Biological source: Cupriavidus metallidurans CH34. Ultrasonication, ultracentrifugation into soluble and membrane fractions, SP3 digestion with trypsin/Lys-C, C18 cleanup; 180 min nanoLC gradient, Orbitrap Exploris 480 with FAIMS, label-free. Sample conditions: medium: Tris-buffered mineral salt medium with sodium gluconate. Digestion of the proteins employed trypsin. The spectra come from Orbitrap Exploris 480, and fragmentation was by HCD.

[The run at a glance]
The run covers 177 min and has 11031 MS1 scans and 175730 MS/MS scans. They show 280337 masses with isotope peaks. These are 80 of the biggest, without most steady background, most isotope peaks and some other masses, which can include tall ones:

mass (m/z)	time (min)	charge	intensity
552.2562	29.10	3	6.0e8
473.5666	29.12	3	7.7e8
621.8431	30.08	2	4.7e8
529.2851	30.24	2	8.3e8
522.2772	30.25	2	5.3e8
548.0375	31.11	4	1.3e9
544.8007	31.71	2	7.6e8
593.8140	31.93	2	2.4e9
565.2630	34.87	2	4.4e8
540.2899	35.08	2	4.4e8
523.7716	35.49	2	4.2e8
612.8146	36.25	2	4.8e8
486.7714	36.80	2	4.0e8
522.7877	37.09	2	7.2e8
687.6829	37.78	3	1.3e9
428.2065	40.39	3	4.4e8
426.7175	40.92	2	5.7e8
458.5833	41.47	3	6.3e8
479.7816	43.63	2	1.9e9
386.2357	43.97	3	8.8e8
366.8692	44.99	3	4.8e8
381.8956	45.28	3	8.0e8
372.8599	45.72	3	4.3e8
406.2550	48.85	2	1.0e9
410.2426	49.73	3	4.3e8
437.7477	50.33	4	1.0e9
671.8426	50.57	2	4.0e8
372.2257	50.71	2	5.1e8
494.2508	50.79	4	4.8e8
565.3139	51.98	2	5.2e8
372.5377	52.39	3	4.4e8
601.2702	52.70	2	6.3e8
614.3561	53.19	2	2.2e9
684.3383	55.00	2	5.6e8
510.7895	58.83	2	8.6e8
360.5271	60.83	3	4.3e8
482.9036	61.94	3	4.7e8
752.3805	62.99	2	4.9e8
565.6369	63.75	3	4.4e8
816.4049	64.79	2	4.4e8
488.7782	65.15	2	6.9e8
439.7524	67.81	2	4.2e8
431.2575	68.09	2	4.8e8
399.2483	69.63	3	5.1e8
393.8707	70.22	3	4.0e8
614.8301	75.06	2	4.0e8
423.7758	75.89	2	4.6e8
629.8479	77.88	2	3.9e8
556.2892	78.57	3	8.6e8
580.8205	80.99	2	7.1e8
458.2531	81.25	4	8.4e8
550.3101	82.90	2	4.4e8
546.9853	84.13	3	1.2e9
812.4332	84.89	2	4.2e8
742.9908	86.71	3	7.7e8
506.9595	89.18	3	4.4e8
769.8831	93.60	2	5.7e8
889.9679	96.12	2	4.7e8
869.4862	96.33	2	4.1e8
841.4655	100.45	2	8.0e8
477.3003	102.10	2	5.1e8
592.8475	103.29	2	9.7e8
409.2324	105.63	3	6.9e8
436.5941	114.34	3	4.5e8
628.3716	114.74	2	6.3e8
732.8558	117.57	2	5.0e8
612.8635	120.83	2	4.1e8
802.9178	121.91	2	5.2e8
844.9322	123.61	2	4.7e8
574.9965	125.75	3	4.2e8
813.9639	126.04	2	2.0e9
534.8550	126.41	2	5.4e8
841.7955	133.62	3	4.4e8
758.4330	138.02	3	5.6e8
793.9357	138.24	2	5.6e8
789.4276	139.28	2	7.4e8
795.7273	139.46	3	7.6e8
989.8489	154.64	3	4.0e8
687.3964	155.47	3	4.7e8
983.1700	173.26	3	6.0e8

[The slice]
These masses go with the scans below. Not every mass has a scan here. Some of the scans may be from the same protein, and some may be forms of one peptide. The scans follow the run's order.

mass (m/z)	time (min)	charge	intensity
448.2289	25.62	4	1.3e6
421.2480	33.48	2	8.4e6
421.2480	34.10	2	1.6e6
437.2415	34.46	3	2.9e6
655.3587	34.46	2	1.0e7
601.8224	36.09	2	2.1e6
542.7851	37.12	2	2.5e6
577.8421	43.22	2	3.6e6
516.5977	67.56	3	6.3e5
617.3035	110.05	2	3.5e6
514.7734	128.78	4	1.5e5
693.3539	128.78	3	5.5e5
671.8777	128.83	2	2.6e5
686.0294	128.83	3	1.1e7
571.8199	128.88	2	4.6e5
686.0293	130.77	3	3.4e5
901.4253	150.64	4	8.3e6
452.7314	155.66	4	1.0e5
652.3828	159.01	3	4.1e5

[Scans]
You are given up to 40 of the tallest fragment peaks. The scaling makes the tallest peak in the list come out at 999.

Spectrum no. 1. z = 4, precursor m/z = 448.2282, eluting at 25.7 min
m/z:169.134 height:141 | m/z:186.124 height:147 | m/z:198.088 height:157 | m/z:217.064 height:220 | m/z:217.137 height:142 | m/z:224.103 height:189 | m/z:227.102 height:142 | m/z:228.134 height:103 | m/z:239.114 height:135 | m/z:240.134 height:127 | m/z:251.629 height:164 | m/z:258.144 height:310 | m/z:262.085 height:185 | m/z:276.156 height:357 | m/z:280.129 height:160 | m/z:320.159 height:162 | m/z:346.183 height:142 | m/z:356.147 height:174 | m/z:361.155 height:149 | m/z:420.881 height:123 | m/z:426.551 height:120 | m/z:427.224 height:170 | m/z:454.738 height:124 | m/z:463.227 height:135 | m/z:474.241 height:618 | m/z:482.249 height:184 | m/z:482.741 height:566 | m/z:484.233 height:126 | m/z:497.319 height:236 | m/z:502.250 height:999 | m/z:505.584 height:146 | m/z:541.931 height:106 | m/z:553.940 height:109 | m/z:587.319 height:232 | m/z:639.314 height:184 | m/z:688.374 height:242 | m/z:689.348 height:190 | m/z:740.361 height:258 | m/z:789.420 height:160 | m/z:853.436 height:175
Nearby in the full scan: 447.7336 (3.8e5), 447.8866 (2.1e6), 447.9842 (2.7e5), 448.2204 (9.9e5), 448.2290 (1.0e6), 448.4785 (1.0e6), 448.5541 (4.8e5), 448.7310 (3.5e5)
Assignments:
- y(3), 346.18
- y(5), 474.24
- y(6), 587.32
- y(7), 688.37
- y(8), 789.42
- b(3), 258.14
- b(15)+++, 482.25
- y(9)-H2O++, 454.74
- y(14)-H2O++, 689.35
- b(3)-H2O, 240.13
First choice: IGSHT[-18.0106]TVEGHTTIGAGNR (prob. 10%); IGSHTT[-18.0106]VEGHTTIGAGNR (prob. 10%); IGS[-18.0106]HTTVEGHTTIGAGNR (prob. 5%)
The peaks do not settle the modification site.
Protein: Acyl-[acyl-carrier-protein]--UDP-N-acetylglucosamine O-acyltransferase (lpxA, Q1LNE6), if the peptide is right

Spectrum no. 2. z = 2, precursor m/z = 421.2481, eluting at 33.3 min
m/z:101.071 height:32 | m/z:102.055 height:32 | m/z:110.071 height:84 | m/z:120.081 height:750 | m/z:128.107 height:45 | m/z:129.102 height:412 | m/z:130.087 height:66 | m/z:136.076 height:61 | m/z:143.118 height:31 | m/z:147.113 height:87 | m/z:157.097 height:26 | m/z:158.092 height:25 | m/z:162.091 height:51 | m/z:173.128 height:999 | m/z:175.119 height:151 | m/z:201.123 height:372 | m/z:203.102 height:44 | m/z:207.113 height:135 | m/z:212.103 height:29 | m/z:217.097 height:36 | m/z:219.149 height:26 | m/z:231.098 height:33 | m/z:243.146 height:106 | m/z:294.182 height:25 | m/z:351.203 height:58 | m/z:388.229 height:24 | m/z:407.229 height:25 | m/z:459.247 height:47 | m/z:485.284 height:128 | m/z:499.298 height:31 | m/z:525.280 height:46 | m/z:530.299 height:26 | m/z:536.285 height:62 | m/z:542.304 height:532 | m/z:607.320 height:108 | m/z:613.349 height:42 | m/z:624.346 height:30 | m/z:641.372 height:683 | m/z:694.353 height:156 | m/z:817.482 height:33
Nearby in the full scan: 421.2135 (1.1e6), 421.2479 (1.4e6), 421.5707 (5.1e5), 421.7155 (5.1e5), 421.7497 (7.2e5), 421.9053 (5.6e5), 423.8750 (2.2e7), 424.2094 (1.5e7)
Assignments:
- y(1), 175.12
- y(3), 388.23
- y(4), 485.28
- y(4)++, 243.15
- y(5), 542.30
- y(6), 641.37
- b(2), 201.12
- y(1)-NH3, 158.09
- y(5)-NH3, 525.28
- y(6)-NH3, 624.35
- a(2), 173.13
- int. VG-CO, 129.10
- int. VG, 157.10
- int. PN, 212.10
First choice: SIVGPNVR (prob. 99%)
Protein: Acyl-[acyl-carrier-protein]--UDP-N-acetylglucosamine O-acyltransferase (lpxA, Q1LNE6)

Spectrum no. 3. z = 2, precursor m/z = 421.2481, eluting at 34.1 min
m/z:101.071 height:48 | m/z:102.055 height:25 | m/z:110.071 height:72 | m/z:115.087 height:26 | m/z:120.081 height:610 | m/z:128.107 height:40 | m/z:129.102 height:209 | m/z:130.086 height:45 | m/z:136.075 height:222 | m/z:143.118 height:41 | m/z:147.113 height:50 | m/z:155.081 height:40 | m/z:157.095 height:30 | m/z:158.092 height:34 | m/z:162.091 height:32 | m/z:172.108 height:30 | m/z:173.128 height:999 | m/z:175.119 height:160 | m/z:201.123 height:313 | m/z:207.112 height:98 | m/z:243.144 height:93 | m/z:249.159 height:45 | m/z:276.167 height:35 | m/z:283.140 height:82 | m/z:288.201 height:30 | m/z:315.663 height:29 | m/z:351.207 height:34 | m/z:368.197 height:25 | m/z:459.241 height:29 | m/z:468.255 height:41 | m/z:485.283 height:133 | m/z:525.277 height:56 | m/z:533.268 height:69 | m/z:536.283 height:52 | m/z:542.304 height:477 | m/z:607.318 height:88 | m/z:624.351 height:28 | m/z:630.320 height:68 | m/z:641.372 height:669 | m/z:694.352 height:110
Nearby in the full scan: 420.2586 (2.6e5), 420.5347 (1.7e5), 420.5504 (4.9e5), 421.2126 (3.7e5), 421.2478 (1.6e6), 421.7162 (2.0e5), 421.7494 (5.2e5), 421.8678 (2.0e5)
The same precursor as scan 2. The peaks in common include scan 2's b(2), y(1), y(4), y(4)++, y(5) and y(6).
Assignments:
- y(1), 175.12
- y(4), 485.28
- y(4)++, 243.14
- y(5), 542.30
- y(6), 641.37
- b(2), 201.12
- y(1)-NH3, 158.09
- y(4)-NH3, 468.26
- y(5)-NH3, 525.28
- y(6)-NH3, 624.35
- a(2), 173.13
- int. VG-CO, 129.10
- int. GP, 155.08
- int. VG, 157.10
First choice: SIVGPNVR (prob. 98%)
Protein: Acyl-[acyl-carrier-protein]--UDP-N-acetylglucosamine O-acyltransferase (lpxA, Q1LNE6)

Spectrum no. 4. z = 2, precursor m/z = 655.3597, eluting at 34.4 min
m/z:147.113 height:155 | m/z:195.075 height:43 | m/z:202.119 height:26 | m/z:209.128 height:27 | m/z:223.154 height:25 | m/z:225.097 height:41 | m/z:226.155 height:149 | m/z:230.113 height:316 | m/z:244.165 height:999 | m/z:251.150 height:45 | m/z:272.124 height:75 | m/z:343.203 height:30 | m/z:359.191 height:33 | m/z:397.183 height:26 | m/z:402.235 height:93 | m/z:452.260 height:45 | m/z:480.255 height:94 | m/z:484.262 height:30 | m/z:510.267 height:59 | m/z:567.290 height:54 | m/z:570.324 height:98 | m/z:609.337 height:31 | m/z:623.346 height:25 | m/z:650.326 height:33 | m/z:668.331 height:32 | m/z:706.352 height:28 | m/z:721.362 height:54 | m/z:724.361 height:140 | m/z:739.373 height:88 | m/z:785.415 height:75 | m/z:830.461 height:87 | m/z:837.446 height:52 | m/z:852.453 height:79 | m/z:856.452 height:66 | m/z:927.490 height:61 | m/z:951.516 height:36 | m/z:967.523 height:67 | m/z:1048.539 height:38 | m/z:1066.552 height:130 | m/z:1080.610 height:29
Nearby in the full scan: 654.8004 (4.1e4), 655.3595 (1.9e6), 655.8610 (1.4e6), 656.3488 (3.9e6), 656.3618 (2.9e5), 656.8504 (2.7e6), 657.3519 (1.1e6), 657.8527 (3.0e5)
Assignments:
- y(1), 147.11
- y(2), 244.17
- y(3), 359.19
- y(8), 830.46
- y(9), 967.52
- y(9)++, 484.26
- y(10), 1080.61
- b(2), 230.11
- b(4), 480.26
- b(5), 567.29
- b(6), 668.33
- b(7), 739.37
- b(8), 852.45
- b(9), 951.52
- b(10), 1066.55
- y(2)-H2O, 226.16
- b(6)-H2O, 650.33
- b(7)-H2O, 721.36
- b(10)-H2O, 1048.54
- a(2), 202.12
- a(4), 452.26
- int. IH-CO, 223.15
- int. HS, 225.10
- int. IH, 251.15
- int. HSTA, 397.18
First choice: TQIHSTALVDPK (prob. 99%)
Protein: Acyl-[acyl-carrier-protein]--UDP-N-acetylglucosamine O-acyltransferase (lpxA, Q1LNE6)

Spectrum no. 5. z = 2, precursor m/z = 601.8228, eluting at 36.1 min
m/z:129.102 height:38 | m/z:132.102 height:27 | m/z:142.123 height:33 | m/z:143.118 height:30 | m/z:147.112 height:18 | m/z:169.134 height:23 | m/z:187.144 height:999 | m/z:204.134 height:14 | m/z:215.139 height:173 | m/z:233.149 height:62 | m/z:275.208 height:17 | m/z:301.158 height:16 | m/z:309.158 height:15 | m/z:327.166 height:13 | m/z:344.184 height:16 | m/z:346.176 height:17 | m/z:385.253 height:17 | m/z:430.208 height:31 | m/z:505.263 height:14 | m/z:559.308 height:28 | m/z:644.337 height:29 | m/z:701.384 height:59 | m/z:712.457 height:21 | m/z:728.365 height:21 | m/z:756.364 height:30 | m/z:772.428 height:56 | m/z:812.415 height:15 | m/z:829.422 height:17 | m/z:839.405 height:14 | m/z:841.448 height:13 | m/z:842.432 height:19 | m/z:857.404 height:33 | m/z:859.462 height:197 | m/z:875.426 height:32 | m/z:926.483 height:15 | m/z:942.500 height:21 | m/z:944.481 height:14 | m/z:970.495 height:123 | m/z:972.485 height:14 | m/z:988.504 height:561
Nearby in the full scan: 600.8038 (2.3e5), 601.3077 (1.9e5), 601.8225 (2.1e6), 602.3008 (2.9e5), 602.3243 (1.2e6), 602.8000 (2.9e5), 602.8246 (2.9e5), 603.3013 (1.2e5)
Assignments:
- y(1), 132.10
- y(2), 233.15
- y(5), 559.31
- y(7), 772.43
- y(8), 859.46
- y(9), 988.50
- b(2), 215.14
- b(3), 344.18
- b(6), 644.34
- b(8), 842.43
- b(9), 970.50
- y(8)-H2O, 841.45
- a(2), 187.14
- a(9), 942.50
- int. PTQ-H2O, 309.16
- int. PTQ, 327.17
First choice: TIESGRPTQTL (prob. 99%)
Protein: Type IV fimbrial biogenesis protein PilZ (pilZ, Q1LMC1)

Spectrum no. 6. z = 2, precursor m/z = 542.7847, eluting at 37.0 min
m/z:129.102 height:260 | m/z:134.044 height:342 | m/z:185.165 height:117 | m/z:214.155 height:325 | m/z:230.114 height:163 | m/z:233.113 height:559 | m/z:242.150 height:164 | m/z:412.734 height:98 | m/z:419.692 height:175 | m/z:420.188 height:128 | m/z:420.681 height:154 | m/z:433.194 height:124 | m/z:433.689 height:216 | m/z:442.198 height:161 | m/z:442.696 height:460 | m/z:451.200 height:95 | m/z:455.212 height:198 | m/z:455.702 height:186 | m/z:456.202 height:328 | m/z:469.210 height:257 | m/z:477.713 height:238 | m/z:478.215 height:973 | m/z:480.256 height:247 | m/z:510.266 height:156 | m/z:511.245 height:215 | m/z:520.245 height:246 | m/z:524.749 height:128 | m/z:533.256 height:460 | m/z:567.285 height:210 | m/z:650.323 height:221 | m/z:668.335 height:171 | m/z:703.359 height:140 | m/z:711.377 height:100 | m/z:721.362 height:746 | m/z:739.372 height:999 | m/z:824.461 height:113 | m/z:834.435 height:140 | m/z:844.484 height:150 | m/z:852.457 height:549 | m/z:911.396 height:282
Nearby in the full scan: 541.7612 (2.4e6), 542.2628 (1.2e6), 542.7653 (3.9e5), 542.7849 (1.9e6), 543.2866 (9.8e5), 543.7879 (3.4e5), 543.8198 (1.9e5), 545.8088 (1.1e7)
Relative to scan 4, this peptide measures about 225.15 Da lighter. The peaks in common include that scan's b(2), b(4), b(5), b(6), b(7) and b(8). Moved by the same mass: scan 4's y(3) to 134.04 (y(1) here).
Assignments:
- y(1), 134.04
- y(2), 233.11
- b(2), 230.11
- b(4), 480.26
- b(5), 567.29
- b(6), 668.34
- b(7), 739.37
- b(8), 852.46
- b(6)-H2O, 650.32
- b(7)-H2O, 721.36
- a(7), 711.38
- a(8), 824.46
First choice: TQIHSTALVD (prob. 99%)
Protein: Acyl-[acyl-carrier-protein]--UDP-N-acetylglucosamine O-acyltransferase (lpxA, Q1LNE6)

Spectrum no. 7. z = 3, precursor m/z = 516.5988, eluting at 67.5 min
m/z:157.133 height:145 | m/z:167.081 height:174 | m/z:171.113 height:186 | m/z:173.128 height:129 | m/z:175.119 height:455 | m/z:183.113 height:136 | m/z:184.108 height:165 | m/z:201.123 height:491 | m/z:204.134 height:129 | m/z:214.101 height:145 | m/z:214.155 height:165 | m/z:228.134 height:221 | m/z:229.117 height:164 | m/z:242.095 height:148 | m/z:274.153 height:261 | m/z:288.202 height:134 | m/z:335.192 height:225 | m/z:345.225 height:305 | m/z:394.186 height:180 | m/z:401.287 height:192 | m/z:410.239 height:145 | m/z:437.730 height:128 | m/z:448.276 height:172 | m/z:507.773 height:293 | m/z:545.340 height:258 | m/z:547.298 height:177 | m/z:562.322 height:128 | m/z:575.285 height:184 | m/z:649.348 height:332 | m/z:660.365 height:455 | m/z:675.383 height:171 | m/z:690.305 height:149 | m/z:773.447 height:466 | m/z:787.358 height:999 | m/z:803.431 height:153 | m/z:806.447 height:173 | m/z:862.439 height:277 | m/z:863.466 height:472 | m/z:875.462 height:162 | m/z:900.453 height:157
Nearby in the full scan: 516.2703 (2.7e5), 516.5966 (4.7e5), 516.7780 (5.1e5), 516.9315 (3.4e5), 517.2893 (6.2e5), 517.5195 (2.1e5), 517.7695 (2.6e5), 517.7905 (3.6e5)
Assignments:
- y(1), 175.12
- y(3), 345.23
- y(5), 575.29
- y(6), 690.31
- y(7), 787.36
- y(7)++, 394.19
- y(8), 900.45
- a(2), 171.11
- a(3), 228.13
- int. PGVGV, 410.24
- int. PGVGVH, 547.30
First choice: TPGVGVHLPDDDIGR (prob. 90%)
Protein: Type IV fimbrial biogenesis protein PilZ (pilZ, Q1LMC1)

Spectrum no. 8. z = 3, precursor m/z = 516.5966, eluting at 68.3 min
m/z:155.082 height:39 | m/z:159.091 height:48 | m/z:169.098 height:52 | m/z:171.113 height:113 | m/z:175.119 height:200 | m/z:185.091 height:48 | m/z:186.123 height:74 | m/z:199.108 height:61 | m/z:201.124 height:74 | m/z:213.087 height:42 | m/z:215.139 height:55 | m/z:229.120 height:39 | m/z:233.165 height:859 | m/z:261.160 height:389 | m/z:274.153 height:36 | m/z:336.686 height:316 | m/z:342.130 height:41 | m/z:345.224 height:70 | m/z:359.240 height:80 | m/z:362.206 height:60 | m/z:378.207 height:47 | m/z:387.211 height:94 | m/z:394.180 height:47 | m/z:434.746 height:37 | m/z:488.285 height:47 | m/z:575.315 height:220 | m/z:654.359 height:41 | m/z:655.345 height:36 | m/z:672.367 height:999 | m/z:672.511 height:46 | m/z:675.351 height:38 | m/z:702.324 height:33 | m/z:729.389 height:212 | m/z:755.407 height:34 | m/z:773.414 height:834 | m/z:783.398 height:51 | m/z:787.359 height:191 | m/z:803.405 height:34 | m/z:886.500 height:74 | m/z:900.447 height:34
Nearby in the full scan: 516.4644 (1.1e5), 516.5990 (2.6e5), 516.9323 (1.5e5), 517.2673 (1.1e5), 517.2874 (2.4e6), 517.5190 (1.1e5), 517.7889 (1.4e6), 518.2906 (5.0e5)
The same precursor as scan 7. Recurring here: scan 7's y(1), y(3), y(7), y(7)++ and y(8).
Assignments:
- y(1), 175.12
- y(3), 345.22
- y(7), 787.36
- y(7)++, 394.18
- y(8), 900.45
- y(13)++, 675.35
- b(2), 199.11
- a(2), 171.11
First choice: TPGVGVHLPDDDIGR (prob. 90%)
Protein: Type IV fimbrial biogenesis protein PilZ (pilZ, Q1LMC1)
Another precursor seems to contribute: FITPSELAR, charge 2, m/z 517.29; its peaks: b(2) 261.16, y(3) 359.24, b(3) 362.21, y(4) 488.29, y(5) 575.32, y(6) 672.37, y(7) 773.41, y(8) 886.50

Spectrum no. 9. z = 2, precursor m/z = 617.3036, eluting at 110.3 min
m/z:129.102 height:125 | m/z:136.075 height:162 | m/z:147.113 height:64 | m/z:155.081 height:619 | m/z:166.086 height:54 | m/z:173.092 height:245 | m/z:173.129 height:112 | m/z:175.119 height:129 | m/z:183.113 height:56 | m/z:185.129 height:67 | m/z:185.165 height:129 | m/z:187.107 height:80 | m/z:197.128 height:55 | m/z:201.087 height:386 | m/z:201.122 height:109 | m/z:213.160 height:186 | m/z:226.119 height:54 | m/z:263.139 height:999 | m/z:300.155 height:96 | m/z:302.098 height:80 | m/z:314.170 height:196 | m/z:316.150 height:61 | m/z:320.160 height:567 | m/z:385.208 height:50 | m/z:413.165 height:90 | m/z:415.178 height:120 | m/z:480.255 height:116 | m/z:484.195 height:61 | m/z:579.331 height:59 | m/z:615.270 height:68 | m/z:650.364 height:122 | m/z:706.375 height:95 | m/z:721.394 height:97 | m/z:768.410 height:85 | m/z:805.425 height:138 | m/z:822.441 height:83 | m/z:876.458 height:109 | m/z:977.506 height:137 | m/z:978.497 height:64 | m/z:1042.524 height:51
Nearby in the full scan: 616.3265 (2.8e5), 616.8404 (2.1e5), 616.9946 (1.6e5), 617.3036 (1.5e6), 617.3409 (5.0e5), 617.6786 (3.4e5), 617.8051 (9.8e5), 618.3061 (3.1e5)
Assignments:
- y(1), 166.09
- y(2), 263.14
- y(3), 320.16
- b(2), 201.09
- b(3), 314.17
- b(4), 385.21
- a(2), 173.09
- int. GP, 155.08
- int. VT-CO, 173.13
- int. VT-H2O, 183.11
- int. LA, 185.13
- int. VT, 201.12
- int. LAD, 300.16
- int. ADD, 302.10
- int. DVT, 316.15
First choice: AELADDVTVGPF (prob. 99%)
Protein: Acyl-[acyl-carrier-protein]--UDP-N-acetylglucosamine O-acyltransferase (lpxA, Q1LNE6)

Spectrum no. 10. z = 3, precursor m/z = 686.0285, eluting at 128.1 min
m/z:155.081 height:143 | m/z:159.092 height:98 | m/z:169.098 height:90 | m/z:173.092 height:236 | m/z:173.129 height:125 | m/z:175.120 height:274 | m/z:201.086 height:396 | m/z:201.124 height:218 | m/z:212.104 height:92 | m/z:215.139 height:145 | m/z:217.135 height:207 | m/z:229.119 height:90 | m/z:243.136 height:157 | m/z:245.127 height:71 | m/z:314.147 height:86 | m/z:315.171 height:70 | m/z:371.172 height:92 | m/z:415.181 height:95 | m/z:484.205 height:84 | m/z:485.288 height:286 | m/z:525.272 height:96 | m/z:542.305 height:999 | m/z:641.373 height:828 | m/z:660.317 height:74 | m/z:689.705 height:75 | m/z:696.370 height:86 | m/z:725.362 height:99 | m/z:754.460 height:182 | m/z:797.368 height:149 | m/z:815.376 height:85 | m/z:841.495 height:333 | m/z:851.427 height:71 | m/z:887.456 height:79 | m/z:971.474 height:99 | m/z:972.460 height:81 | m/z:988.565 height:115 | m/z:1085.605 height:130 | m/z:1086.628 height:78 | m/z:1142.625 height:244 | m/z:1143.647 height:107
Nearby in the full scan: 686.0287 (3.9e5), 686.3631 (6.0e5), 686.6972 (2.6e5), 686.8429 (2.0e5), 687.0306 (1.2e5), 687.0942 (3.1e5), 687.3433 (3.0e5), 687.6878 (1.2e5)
Compared with scan 9, this peptide measures about 822.47 Da heavier. Shared peaks include that scan's b(2). Shifted by that mass: that scan's y(1) to 988.57 (y(9) here), y(2) to 1085.61 (y(10) here), y(3) to 1142.63 (y(11) here).
Assignments:
- y(1), 175.12
- y(4), 485.29
- y(5), 542.31
- y(6), 641.37
- y(7), 754.46
- y(8), 841.50
- y(9), 988.57
- y(10), 1085.61
- y(11), 1142.63
- b(2), 201.09
- b(8), 815.38
- b(10), 971.47
- y(5)-NH3, 525.27
- b(8)-H2O, 797.37
- a(2), 173.09
- int. GP, 155.08
- int. VT-CO, 173.13
- int. VT, 201.12
- int. PN, 212.10
- int. EL-CO, 215.14
- int. PF-CO, 217.14
- int. EL, 243.14
- int. PF, 245.13
- int. LADD, 415.18
First choice: AELADDVTVGPFSIVGPNVR (prob. 99%)
Protein: Acyl-[acyl-carrier-protein]--UDP-N-acetylglucosamine O-acyltransferase (lpxA, Q1LNE6)

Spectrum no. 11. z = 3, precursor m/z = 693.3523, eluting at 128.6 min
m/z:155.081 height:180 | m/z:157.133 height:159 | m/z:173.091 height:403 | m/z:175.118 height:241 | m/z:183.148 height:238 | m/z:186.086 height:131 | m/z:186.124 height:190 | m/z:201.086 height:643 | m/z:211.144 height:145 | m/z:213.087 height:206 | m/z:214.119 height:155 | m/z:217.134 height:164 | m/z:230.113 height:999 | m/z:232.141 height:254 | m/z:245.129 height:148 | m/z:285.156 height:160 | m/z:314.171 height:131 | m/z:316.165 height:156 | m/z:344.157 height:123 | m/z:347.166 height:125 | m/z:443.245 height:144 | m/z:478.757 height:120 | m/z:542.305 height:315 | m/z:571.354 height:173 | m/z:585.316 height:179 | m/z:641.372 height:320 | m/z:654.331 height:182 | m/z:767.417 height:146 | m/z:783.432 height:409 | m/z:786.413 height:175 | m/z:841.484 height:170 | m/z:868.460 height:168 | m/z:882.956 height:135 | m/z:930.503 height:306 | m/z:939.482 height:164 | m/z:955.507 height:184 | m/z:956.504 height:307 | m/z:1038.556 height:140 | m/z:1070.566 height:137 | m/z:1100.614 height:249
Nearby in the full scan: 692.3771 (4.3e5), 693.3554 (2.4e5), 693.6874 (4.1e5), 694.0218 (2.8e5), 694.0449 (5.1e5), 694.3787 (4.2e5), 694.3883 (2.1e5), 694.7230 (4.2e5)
Assignments:
- y(1), 175.12
- y(5), 542.31
- y(6), 641.37
- y(8), 841.48
- y(17)++, 882.96
- y(18)++, 939.48
- b(2), 201.09
- b(3), 314.17
- a(2), 173.09
First choice: AELADDVTVGPFSIVGPNVR, carrying a sodium ion in place of a proton (+21.982 Da) at an undetermined site (prob. 40%)
Protein: Acyl-[acyl-carrier-protein]--UDP-N-acetylglucosamine O-acyltransferase (lpxA, Q1LNE6), if the peptide is right

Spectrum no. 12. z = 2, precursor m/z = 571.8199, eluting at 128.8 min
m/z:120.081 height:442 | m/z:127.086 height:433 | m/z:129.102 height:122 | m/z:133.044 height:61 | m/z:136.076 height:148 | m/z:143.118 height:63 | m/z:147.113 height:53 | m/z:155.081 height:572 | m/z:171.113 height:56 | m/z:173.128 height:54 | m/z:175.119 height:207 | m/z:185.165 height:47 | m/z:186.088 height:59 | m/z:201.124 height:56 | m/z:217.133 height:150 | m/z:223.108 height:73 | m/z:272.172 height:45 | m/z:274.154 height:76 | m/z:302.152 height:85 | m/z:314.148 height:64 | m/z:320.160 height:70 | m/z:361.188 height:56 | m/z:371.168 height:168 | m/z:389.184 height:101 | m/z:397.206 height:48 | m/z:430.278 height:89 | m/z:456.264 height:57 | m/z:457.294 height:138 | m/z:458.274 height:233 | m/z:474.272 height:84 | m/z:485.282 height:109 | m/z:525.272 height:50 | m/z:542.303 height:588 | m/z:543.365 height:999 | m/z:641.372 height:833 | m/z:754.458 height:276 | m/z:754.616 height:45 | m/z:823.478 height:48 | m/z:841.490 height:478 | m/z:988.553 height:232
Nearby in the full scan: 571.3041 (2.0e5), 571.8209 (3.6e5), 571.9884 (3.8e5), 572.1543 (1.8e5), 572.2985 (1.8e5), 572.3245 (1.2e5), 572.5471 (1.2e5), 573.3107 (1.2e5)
Against scan 2, the neutral mass is about 301.14 Da heavier. Recurring here: scan 2's y(1), y(4), y(5) and y(6).
Assignments:
- y(1), 175.12
- y(4), 485.28
- y(5), 542.30
- y(6), 641.37
- y(7), 754.46
- y(8), 841.49
- y(9), 988.55
- b(2), 155.08
- b(3), 302.15
- b(4), 389.18
- y(5)-NH3, 525.27
- y(8)-H2O, 823.48
- b(4)-H2O, 371.17
- a(2), 127.09
- a(3), 274.15
- a(4), 361.19
- int. SI-CO, 173.13
- int. SI, 201.12
- imm(F), 120.08
First choice: GPFSIVGPNVR (prob. 99%)
Protein: Acyl-[acyl-carrier-protein]--UDP-N-acetylglucosamine O-acyltransferase (lpxA, Q1LNE6)

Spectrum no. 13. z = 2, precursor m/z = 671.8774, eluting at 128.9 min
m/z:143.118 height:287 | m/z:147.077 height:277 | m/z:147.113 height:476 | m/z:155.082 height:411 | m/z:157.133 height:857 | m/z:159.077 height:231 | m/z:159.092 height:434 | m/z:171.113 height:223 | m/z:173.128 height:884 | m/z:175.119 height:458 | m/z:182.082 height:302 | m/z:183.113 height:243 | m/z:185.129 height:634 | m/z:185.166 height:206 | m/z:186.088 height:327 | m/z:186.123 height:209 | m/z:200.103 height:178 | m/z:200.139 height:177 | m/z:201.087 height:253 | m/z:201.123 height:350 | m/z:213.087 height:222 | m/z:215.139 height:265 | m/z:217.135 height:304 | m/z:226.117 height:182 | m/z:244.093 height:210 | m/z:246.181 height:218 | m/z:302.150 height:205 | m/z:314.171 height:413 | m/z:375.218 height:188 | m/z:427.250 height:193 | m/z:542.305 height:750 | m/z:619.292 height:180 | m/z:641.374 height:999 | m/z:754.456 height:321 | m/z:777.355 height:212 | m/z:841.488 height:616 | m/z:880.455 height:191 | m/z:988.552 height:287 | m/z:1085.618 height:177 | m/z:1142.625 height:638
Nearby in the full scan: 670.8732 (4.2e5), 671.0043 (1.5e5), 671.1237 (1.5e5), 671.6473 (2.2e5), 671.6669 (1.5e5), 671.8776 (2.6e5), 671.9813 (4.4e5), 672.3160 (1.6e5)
Relative to scan 12, the neutral mass is about 200.12 Da heavier. Recurring here: scan 12's y(1), y(5), y(6), y(7), y(8) and y(9).
Assignments:
- y(1), 175.12
- y(5), 542.31
- y(6), 641.37
- y(7), 754.46
- y(8), 841.49
- y(9), 988.55
- y(10), 1085.62
- y(11), 1142.63
- b(2), 201.12
- b(2)-H2O, 183.11
- a(2), 173.13
- int. GP, 155.08
- int. GPF, 302.15
First choice: TVGPFSIVGPNVR (prob. 99%)
Protein: Acyl-[acyl-carrier-protein]--UDP-N-acetylglucosamine O-acyltransferase (lpxA, Q1LNE6)

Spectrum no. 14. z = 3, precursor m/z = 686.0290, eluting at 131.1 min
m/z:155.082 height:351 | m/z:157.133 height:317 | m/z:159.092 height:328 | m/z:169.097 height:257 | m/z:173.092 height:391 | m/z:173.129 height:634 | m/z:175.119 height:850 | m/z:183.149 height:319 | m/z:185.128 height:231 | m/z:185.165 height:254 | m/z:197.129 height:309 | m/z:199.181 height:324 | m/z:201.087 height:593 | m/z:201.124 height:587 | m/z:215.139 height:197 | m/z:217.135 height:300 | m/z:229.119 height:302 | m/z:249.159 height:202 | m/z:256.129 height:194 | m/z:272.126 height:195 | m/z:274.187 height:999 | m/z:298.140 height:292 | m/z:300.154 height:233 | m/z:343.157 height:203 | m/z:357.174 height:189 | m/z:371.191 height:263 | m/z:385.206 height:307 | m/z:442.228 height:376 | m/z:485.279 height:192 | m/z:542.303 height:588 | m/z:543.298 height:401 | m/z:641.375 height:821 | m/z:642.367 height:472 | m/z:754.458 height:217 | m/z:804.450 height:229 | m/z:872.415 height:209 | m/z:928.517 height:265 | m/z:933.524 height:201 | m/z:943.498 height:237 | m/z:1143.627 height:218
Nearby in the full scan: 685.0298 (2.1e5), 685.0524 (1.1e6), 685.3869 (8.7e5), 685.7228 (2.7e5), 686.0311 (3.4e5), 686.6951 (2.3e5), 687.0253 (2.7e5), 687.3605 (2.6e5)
The same precursor as scan 10, but 3 min later. The peaks in common include that scan's b(2), y(1), y(4), y(5), y(6) and y(7).
Assignments:
- y(1), 175.12
- y(2), 274.19
- y(4), 485.28
- y(5), 542.30
- y(6), 641.38
- y(7), 754.46
- b(2), 201.09
- b(4), 385.21
- a(2), 173.09
- int. GP, 155.08
- int. LA-CO, 157.13
- int. VT-CO, 173.13
- int. LA, 185.13
- int. VT, 201.12
- int. LAD, 300.15
First choice: AELADDVTVGPFSIVGPNVR (prob. 90%)
Protein: Acyl-[acyl-carrier-protein]--UDP-N-acetylglucosamine O-acyltransferase (lpxA, Q1LNE6)

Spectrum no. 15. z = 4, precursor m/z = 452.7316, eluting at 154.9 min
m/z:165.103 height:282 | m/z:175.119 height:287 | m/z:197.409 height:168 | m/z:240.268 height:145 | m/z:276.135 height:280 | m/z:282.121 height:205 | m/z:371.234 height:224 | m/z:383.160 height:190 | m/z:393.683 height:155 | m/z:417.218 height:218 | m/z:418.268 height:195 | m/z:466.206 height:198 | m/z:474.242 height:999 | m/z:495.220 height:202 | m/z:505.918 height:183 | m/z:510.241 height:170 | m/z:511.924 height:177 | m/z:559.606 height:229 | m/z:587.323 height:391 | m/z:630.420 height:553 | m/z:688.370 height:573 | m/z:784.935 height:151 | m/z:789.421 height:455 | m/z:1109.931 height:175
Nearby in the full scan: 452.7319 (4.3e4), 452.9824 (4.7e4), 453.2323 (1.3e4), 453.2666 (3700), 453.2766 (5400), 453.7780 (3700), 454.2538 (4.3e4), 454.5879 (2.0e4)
Assignments:
- y(1), 175.12
- y(4), 417.22
- y(5), 474.24
- y(6), 587.32
- y(7), 688.37
- y(8), 789.42
- b(10)++, 510.24
First choice: IGSHTTVEGHTTIGAGNR (prob. 90%)
Protein: Acyl-[acyl-carrier-protein]--UDP-N-acetylglucosamine O-acyltransferase (lpxA, Q1LNE6)

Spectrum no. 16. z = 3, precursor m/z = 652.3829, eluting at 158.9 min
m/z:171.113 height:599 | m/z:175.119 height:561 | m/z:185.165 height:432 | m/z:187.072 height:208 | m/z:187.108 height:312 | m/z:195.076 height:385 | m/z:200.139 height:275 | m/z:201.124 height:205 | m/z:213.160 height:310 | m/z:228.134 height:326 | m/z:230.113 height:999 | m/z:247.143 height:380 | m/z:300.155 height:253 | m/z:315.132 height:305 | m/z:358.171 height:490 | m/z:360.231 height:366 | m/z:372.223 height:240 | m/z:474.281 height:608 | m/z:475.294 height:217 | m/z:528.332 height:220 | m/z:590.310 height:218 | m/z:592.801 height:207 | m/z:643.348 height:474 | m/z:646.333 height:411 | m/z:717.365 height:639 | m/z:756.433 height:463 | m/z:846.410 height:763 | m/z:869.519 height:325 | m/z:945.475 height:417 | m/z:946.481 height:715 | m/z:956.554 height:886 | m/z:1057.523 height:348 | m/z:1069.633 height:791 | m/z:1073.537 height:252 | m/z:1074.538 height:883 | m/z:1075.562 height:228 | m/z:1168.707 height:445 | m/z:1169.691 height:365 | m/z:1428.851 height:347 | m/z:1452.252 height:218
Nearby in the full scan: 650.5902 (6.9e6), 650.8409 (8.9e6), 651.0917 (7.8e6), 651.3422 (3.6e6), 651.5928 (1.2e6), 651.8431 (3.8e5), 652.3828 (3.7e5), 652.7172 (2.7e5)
Assignments:
- y(3), 372.22
- y(4), 528.33
- y(5), 643.35
- y(6), 756.43
- y(7), 869.52
- y(8), 956.55
- y(9), 1069.63
- y(10), 1168.71
- y(12), 1428.85
- b(2), 171.11
- b(3), 300.16
- int. GEQ, 315.13
First choice: LGEQVFLVLSLLDRPQK (prob. 99%)
Protein: Type IV fimbrial biogenesis protein PilZ (pilZ, Q1LMC1)

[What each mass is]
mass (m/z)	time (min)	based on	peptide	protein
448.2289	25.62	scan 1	IGSHT[-18.0106]TVEGHTTIGAGNR (only a guess)	lpxA, if the peptide is right
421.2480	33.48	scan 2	SIVGPNVR	lpxA
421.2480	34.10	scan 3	SIVGPNVR	lpxA
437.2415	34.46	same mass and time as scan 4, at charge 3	TQIHSTALVDPK	lpxA
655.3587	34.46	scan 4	TQIHSTALVDPK	lpxA
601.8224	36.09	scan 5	TIESGRPTQTL	pilZ
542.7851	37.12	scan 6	TQIHSTALVD	lpxA
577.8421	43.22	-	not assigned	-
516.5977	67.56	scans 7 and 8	TPGVGVHLPDDDIGR	pilZ
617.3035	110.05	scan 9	AELADDVTVGPF	lpxA
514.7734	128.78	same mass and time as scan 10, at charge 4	AELADDVTVGPFSIVGPNVR	lpxA
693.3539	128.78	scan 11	AELADDVTVGPFSIVGPNVR + a sodium ion in place of a proton (+21.982 Da) (site open) (only a guess)	lpxA, if the peptide is right
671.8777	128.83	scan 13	TVGPFSIVGPNVR	lpxA
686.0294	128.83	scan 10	AELADDVTVGPFSIVGPNVR	lpxA
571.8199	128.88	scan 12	GPFSIVGPNVR	lpxA
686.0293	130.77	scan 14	AELADDVTVGPFSIVGPNVR	lpxA
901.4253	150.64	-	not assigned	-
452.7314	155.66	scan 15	IGSHTTVEGHTTIGAGNR	lpxA
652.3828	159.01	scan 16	LGEQVFLVLSLLDRPQK	pilZ

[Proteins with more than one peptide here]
- Scans 2, 3, 4, 6, 9, 10, 12, 13, 14 and 15: 8 peptides of Acyl-[acyl-carrier-protein]--UDP-N-acetylglucosamine O-acyltransferase (lpxA, Q1LNE6). These scans cover residues 2-33 and 40-57 of its 267 residues. Scans 1 and 11 may belong here too.
- Scans 5, 7, 8 and 16: 3 peptides of Type IV fimbrial biogenesis protein PilZ (pilZ, Q1LMC1). These scans cover residues 64-80, 99-113 and 126-136 of its 136 residues.